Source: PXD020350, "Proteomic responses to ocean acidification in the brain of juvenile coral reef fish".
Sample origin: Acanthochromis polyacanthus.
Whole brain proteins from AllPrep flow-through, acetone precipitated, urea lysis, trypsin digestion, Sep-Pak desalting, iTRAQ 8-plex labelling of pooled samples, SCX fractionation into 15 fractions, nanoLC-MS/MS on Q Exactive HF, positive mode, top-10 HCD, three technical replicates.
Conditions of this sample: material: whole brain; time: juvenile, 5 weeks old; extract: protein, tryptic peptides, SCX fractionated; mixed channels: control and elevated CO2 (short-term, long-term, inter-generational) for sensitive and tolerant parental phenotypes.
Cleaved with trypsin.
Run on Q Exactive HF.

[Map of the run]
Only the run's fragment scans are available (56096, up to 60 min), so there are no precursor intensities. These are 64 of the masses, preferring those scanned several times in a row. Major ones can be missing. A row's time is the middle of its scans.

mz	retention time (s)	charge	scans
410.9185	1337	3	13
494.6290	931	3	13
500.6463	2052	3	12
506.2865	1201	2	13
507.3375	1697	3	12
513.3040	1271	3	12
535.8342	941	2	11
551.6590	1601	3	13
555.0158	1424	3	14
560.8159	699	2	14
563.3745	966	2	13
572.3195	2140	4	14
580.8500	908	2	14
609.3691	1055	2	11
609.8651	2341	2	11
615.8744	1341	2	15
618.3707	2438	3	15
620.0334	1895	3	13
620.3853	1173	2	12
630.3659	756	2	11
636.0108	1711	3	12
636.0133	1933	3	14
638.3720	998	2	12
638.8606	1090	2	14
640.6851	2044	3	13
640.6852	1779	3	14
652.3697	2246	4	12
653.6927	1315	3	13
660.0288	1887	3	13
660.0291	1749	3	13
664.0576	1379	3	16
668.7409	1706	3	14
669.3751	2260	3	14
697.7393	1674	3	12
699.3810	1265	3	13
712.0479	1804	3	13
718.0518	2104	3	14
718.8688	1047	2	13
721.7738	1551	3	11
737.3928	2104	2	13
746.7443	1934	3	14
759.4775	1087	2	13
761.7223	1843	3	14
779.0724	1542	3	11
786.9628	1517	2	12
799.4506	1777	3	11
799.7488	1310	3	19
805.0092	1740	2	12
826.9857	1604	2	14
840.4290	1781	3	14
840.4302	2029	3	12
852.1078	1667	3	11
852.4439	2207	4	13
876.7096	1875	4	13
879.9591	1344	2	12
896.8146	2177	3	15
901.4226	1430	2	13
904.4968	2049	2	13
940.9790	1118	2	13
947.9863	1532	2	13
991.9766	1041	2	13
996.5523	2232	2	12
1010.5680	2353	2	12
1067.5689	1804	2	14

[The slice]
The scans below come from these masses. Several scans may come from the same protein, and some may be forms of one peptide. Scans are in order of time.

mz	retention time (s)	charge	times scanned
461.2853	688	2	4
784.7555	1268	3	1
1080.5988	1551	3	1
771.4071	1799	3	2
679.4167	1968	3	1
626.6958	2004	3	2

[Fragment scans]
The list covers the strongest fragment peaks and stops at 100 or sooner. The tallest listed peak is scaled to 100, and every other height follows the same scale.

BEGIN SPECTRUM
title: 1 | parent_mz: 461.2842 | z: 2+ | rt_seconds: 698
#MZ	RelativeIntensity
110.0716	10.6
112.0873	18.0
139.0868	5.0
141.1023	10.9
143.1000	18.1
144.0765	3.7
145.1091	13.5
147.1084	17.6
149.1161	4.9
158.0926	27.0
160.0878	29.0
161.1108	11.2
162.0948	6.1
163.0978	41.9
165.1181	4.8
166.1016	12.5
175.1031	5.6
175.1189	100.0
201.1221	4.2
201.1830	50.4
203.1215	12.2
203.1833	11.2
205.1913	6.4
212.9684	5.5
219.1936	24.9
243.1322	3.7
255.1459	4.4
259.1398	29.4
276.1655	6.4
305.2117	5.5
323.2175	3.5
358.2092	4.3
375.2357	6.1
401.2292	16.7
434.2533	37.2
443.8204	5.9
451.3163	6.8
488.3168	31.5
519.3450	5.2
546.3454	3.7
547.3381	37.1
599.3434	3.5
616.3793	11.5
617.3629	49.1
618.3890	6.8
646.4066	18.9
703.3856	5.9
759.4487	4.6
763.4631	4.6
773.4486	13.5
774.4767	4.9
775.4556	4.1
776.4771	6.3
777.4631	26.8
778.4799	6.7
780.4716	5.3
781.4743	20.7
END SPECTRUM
Peak labels: -
Ranking: not identified

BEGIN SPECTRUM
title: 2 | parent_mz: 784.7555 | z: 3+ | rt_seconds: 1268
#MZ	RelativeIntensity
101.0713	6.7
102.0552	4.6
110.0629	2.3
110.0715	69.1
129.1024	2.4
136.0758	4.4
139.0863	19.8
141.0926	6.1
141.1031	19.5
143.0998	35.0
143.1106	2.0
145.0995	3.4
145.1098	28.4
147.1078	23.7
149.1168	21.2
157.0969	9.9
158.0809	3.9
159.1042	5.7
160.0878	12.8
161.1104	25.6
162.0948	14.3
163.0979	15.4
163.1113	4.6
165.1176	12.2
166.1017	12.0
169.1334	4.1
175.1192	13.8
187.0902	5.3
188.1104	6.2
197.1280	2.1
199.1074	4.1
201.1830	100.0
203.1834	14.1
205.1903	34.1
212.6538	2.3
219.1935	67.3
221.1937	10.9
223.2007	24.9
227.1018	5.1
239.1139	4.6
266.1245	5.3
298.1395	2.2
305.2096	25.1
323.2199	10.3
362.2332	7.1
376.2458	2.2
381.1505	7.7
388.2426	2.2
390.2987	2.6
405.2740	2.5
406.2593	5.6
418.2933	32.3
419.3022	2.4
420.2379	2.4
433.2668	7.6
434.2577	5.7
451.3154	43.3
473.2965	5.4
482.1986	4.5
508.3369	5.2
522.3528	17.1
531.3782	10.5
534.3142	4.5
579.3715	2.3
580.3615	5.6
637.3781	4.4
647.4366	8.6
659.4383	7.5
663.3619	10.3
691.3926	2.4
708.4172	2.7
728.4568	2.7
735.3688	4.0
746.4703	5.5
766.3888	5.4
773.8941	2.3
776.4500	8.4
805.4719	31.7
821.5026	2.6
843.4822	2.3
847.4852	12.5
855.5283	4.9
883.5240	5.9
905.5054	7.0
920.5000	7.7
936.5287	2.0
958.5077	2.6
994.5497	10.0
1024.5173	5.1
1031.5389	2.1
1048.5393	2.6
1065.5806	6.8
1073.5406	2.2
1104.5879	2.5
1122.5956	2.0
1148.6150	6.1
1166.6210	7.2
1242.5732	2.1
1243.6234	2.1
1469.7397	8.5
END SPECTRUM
Peak labels: 451.3154 is y1 +K[iTRAQ8plex]; 522.3528 is y2 +A; 637.3781 is y3 +D; 708.4172 is y4 +A; 805.4719 is y5 +P; 920.5000 is y6 +D; 1048.5393 is y7 +Q; 406.2593 is b1 +[iTRAQ8plex]-T; 534.3142 is b2 +Q; 663.3619 is b3 +E; 776.4500 is b4 +L; 847.4852 is b5 +A; 994.5497 is b6 +F; 1065.5806 is b7 +A; 1166.6210 is b8 +T; 773.8941 is b11^2 +HQD; 691.3926 is y4-NH3; 1031.5389 is y7-NH3; 1148.6150 is b8-H2O; 381.1505 is internal HQD; 482.1986 is internal THQD; 101.0713 is imm Q; 102.0552 is imm E; 110.0715 is imm H; 305.2096 is intact tag
Ranking:
1. [iTRAQ8plex]-TQELAFATHQDPADAK[iTRAQ8plex] selected as M+1, 99%
Protein: Dedicator of cytokinesis 7 (A0A3Q1F7B0)

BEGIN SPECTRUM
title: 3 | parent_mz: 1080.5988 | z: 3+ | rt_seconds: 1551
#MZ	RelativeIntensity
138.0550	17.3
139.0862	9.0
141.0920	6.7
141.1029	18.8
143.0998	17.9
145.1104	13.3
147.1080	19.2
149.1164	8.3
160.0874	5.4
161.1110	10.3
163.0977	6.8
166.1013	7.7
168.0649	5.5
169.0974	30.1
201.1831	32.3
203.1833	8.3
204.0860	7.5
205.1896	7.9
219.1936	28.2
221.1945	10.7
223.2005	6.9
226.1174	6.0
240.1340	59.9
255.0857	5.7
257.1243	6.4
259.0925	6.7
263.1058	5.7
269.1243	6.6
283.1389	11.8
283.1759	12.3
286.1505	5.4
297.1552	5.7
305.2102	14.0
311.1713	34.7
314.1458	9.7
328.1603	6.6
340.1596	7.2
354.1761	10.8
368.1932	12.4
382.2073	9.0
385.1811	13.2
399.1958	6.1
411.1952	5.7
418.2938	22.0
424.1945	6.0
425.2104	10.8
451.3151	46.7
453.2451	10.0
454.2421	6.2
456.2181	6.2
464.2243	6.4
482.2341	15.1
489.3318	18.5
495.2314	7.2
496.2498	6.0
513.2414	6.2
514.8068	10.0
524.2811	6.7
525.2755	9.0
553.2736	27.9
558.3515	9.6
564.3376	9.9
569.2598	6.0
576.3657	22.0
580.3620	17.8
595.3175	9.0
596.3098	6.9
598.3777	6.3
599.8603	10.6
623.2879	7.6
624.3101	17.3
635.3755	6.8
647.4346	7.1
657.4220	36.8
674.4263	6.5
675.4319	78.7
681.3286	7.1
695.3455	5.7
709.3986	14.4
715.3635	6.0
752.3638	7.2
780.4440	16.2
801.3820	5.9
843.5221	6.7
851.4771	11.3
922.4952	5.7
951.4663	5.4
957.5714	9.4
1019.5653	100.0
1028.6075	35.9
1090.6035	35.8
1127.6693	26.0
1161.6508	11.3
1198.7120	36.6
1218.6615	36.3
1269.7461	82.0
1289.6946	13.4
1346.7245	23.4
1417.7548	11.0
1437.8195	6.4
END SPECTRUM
Peak labels: -
Ranking: no reliable match

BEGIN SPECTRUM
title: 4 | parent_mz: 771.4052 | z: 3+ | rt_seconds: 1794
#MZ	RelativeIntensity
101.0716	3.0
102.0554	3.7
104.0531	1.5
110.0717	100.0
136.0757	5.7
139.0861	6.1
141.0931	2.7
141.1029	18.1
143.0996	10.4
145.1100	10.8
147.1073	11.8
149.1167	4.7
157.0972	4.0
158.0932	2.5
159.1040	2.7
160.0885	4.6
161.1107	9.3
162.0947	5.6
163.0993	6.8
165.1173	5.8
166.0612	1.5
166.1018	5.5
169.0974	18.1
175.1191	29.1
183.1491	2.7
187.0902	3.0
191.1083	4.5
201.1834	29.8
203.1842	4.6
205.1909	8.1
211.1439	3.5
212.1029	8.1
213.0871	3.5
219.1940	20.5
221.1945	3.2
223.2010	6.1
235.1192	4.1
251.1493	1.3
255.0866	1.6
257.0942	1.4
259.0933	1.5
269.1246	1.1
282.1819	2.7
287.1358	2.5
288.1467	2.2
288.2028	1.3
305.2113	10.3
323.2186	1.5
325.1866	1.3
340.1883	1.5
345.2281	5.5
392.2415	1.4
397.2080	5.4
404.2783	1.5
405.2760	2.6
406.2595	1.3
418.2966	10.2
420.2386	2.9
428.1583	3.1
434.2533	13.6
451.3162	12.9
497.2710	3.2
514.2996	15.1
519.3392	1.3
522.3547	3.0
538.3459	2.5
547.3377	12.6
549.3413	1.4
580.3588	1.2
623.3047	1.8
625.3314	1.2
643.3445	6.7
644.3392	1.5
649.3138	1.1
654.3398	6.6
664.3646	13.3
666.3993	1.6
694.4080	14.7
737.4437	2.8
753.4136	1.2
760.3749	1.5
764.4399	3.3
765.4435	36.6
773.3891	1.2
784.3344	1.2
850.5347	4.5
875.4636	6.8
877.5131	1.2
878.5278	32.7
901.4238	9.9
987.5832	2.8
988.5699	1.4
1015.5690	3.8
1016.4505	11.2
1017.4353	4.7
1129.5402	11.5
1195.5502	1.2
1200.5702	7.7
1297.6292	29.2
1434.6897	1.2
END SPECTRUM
Peak labels: 175.1191 is y1 +R; 514.2996 is y4 +PIE; 643.3445 is y5 +E; 901.4238 is y7 +EE; 1016.4505 is y8 +D; 1129.5402 is y9 +L; 1200.5702 is y10 +A; 1297.6292 is y11 +P; 649.3138 is y11^2; 1434.6897 is y12 +H; 434.2533 is b1 +[iTRAQ8plex]-E; 547.3377 is b2 +L; 694.4080 is b3 +F; 765.4435 is b4 +A; 878.5278 is b5 +L; 1015.5690 is b6 +H; 158.0932 is y1-NH3; 287.1358 is y2-NH3; 497.2710 is y4-NH3; 625.3314 is y5-H2O; 406.2595 is a1; 519.3392 is a2; 737.4437 is a4; 850.5347 is a5; 141.1029 is internal PA-CO; 169.0974 is internal PA; 183.1491 is internal PI-CO; 211.1439 is internal PI; 235.1192 is internal HP; 251.1493 is internal LH; 259.0933 is internal EE; 282.1819 is internal PAL; 340.1883 is internal EPI; 397.2080 is internal PALD; 102.0554 is imm E; 110.0717 is imm H; 305.2113 is intact tag
Ranking:
1. [iTRAQ8plex]-ELFALHPALDEEEPIER, 99%
Protein: Dedicator of cytokinesis 7 (A0A3Q1F7B0)

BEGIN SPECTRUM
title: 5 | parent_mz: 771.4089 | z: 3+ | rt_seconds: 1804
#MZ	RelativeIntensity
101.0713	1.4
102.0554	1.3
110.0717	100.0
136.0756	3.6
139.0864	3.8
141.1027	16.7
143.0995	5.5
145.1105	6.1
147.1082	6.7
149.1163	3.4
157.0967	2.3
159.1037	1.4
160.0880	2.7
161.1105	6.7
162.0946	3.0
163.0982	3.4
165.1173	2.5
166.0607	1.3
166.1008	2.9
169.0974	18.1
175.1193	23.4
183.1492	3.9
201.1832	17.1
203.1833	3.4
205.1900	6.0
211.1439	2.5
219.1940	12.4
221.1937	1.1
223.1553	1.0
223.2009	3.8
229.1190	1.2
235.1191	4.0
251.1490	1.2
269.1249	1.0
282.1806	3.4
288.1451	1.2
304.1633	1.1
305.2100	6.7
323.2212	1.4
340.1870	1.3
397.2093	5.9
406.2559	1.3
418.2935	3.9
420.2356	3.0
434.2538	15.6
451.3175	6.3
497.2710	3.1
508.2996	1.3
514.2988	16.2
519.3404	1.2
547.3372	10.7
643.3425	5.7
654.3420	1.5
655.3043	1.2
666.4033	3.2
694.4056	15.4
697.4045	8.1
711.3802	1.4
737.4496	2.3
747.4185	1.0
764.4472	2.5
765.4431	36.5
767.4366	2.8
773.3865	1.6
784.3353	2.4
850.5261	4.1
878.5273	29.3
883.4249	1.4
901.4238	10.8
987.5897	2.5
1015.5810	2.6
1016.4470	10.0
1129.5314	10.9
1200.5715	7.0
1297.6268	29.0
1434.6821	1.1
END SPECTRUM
Same precursor as scan 4 and at about the same time. Recurring here: that scan's y4, y5, y7, y8, y9, y10, y11 and y12.
Peak labels: 175.1193 is y1 +R; 304.1633 is y2 +E; 514.2988 is y4 +PI; 643.3425 is y5 +E; 901.4238 is y7 +EE; 1016.4470 is y8 +D; 1129.5314 is y9 +L; 1200.5715 is y10 +A; 1297.6268 is y11 +P; 1434.6821 is y12 +H; 883.4249 is y15^2 +FAL; 434.2538 is b1 +[iTRAQ8plex]-E; 547.3372 is b2 +L; 694.4056 is b3 +F; 765.4431 is b4 +A; 878.5273 is b5 +L; 1015.5810 is b6 +H; 508.2996 is b6^2; 497.2710 is y4-NH3; 406.2559 is a1; 519.3404 is a2; 666.4033 is a3; 737.4496 is a4; 850.5261 is a5; 987.5897 is a6; 141.1027 is internal PA-CO; 169.0974 is internal PA; 183.1492 is internal PI-CO; 211.1439 is internal PI; 223.1553 is internal LH-CO; 229.1190 is internal LD; 235.1191 is internal HP; 251.1490 is internal LH; 282.1806 is internal PAL; 340.1870 is internal EPI; 397.2093 is internal PALD; 102.0554 is imm E; 110.0717 is imm H; 305.2100 is intact tag
Ranking:
1. [iTRAQ8plex]-ELFALHPALDEEEPIER, 99%
Protein: Dedicator of cytokinesis 7 (A0A3Q1F7B0)

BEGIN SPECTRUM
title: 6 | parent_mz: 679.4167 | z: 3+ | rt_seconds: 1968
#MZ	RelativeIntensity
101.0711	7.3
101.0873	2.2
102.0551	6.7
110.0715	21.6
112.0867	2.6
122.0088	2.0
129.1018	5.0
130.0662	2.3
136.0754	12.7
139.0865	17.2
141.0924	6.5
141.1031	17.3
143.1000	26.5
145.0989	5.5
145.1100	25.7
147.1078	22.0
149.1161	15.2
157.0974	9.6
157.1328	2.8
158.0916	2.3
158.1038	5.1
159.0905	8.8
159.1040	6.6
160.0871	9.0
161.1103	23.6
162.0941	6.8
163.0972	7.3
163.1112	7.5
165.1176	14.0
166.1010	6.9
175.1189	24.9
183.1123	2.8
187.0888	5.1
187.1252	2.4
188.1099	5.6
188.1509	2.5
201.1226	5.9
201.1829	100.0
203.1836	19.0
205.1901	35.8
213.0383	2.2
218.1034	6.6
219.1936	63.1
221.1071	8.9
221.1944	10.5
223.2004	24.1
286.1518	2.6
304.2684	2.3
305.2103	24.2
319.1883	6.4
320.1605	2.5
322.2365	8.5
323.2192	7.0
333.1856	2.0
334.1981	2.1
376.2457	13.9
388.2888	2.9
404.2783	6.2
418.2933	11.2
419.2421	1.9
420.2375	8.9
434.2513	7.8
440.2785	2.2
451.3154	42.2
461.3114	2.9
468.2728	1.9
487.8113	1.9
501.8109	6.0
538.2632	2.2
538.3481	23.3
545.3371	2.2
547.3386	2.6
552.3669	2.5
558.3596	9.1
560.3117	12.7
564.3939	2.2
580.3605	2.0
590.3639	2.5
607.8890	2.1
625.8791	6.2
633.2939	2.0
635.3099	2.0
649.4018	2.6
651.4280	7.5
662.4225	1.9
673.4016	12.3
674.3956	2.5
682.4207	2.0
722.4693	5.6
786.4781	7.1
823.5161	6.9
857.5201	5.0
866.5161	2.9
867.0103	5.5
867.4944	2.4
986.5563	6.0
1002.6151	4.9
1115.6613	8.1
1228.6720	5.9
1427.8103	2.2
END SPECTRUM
Peak labels: 175.1189 is y1 +R; 560.3117 is y6; 673.4016 is y7 +L; 786.4781 is y8 +I; 857.5201 is y9 +A; 986.5563 is y10 +E; 1228.6720 is y12 +LE; 376.2457 is b1 +[iTRAQ8plex]-A; 590.3639 is b5^2; 625.8791 is b6^2 +A; 682.4207 is b7^2 +I; 158.0916 is y1-NH3; 286.1518 is y3-NH3; 102.0551 is imm E; 112.0867 is imm R-NH3; 305.2103 is intact tag
Ranking:
1. [iTRAQ8plex]-AK[iTRAQ8plex]LEEAILGSIGAR, 90%
Protein: Dedicator of cytokinesis 7 (A0A3Q1F7B0)

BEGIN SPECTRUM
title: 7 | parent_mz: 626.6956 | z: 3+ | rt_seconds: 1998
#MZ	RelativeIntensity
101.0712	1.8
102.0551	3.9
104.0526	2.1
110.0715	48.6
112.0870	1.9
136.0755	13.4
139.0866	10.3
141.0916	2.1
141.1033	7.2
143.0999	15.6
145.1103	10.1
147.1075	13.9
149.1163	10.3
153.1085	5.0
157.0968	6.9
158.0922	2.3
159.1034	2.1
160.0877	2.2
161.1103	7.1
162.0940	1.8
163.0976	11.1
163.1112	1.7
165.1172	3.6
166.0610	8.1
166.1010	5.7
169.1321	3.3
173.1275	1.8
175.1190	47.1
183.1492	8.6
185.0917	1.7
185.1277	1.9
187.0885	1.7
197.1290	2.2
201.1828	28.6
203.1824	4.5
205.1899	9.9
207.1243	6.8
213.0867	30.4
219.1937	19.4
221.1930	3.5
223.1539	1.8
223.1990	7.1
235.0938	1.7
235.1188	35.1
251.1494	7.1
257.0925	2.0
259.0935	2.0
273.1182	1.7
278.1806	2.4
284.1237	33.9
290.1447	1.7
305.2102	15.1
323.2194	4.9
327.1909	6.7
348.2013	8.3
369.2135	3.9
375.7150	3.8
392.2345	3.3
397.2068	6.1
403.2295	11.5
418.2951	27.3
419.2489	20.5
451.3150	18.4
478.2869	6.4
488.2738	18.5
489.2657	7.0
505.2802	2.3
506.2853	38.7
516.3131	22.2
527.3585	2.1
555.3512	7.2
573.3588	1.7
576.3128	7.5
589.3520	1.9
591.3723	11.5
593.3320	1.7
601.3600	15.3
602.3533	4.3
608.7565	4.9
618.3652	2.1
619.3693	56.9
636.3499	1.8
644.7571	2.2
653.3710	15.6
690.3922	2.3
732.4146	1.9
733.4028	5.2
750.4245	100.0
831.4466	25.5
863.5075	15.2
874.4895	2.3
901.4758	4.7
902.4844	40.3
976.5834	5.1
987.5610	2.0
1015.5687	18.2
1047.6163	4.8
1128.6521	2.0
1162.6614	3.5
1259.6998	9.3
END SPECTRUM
Peak labels: 175.1190 is y1 +R; 290.1447 is y2 +D; 403.2295 is y3 +L; 516.3131 is y4 +L; 653.3710 is y5 +H; 327.1909 is y5^2; 750.4245 is y6 +P; 375.7150 is y6^2; 863.5075 is y7 +L; 976.5834 is y8 +L; 1047.6163 is y9 +A; 1162.6614 is y10 +D; 1259.6998 is y11 +P; 419.2489 is b1 +[iTRAQ8plex]-N; 506.2853 is b2 +S; 619.3693 is b3 +L; 831.4466 is b5 +PD; 902.4844 is b6 +A; 1015.5687 is b7 +L; 1128.6521 is b8 +L; 158.0922 is y1-NH3; 273.1182 is y2-NH3; 636.3499 is y5-NH3; 732.4146 is y6-H2O; 733.4028 is y6-NH3; 488.2738 is b2-H2O; 489.2657 is b2-NH3; 601.3600 is b3-H2O; 478.2869 is a2; 591.3723 is a3; 874.4895 is a6; 185.0917 is internal PD-CO; 185.1277 is internal AL; 207.1243 is internal PH-CO; 213.0867 is internal PD; 223.1539 is internal HL-CO; 235.1188 is internal PH; 251.1494 is internal HL; 284.1237 is internal PDA; 348.2013 is internal LPH; 397.2068 is internal LPDA; 576.3128 is internal PHLLD; 110.0715 is imm H; 112.0870 is imm R-NH3; 305.2102 is intact tag
Ranking:
1. [iTRAQ8plex]-NSLPDALLPHLLDR, 99%
Protein: Dedicator of cytokinesis 7 (A0A3Q1F7B0)

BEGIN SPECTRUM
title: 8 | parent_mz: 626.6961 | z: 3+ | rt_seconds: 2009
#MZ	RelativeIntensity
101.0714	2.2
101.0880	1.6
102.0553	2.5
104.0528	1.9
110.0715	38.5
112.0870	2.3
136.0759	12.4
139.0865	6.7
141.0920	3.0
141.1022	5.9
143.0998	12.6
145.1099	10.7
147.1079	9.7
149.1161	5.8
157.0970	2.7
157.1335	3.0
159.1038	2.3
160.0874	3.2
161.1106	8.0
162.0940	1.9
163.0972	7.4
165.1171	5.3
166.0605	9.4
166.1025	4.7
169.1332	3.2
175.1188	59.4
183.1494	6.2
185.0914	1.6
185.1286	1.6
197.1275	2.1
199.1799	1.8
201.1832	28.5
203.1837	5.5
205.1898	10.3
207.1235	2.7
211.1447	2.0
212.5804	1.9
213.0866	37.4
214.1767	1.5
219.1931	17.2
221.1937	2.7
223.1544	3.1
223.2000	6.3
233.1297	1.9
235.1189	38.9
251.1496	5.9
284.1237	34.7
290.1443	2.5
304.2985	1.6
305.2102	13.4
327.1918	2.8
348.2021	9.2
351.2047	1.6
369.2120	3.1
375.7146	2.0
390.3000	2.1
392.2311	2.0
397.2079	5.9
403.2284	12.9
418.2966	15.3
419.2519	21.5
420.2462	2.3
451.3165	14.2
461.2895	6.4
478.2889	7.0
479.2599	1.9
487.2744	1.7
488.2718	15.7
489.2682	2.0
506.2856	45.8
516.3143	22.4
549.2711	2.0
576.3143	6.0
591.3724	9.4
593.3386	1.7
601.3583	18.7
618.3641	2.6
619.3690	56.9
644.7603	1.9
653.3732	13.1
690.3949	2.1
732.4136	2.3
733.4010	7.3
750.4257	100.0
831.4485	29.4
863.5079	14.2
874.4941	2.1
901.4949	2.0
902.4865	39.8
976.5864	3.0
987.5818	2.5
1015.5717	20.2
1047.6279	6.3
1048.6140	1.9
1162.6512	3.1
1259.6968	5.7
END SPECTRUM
Same precursor as scan 7 and at about the same time. Recurring here: scan 7's y5^2, y6, y6^2, y7, y8, y9, y10 and y11.
Peak labels: 175.1188 is y1 +R; 290.1443 is y2 +D; 403.2284 is y3 +L; 516.3143 is y4 +L; 653.3732 is y5 +H; 327.1918 is y5^2; 750.4257 is y6 +P; 375.7146 is y6^2; 863.5079 is y7 +L; 976.5864 is y8 +L; 1047.6279 is y9 +A; 1162.6512 is y10 +D; 1259.6968 is y11 +P; 419.2519 is b1 +[iTRAQ8plex]-N; 506.2856 is b2 +S; 619.3690 is b3 +L; 831.4485 is b5 +PD; 902.4865 is b6 +A; 1015.5717 is b7 +L; 732.4136 is y6-H2O; 733.4010 is y6-NH3; 488.2718 is b2-H2O; 601.3583 is b3-H2O; 478.2889 is a2; 591.3724 is a3; 874.4941 is a6; 157.1335 is internal AL-CO; 183.1494 is internal LP-CO; 185.0914 is internal PD-CO; 185.1286 is internal AL; 207.1235 is internal PH-CO; 211.1447 is internal LP; 213.0866 is internal PD; 223.1544 is internal HL-CO; 235.1189 is internal PH; 251.1496 is internal HL; 284.1237 is internal PDA; 348.2021 is internal LPH; 397.2079 is internal LPDA; 479.2599 is internal HLLD; 576.3143 is internal PHLLD; 110.0715 is imm H; 112.0870 is imm R-NH3; 305.2102 is intact tag
Ranking:
1. [iTRAQ8plex]-NSLPDALLPHLLDR, 99%
Protein: Dedicator of cytokinesis 7 (A0A3Q1F7B0)

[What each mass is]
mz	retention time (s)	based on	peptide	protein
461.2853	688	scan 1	not assigned	-
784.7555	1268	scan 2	[iTRAQ8plex]-TQELAFATHQDPADAK[iTRAQ8plex] selected as M+1	Dedicator of cytokinesis 7 (A0A3Q1F7B0)
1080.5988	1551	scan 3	not assigned	-
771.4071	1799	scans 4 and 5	[iTRAQ8plex]-ELFALHPALDEEEPIER	Dedicator of cytokinesis 7 (A0A3Q1F7B0)
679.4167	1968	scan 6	[iTRAQ8plex]-AK[iTRAQ8plex]LEEAILGSIGAR	Dedicator of cytokinesis 7 (A0A3Q1F7B0)
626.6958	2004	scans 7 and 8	[iTRAQ8plex]-NSLPDALLPHLLDR	Dedicator of cytokinesis 7 (A0A3Q1F7B0)

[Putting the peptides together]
- Scans 2, 4, 5, 6, 7 and 8: 4 peptides of Dedicator of cytokinesis 7 (A0A3Q1F7B0). These scans cover residues 74-87, 108-124, 1242-1255 and 1841-1856 of its 1977 residues.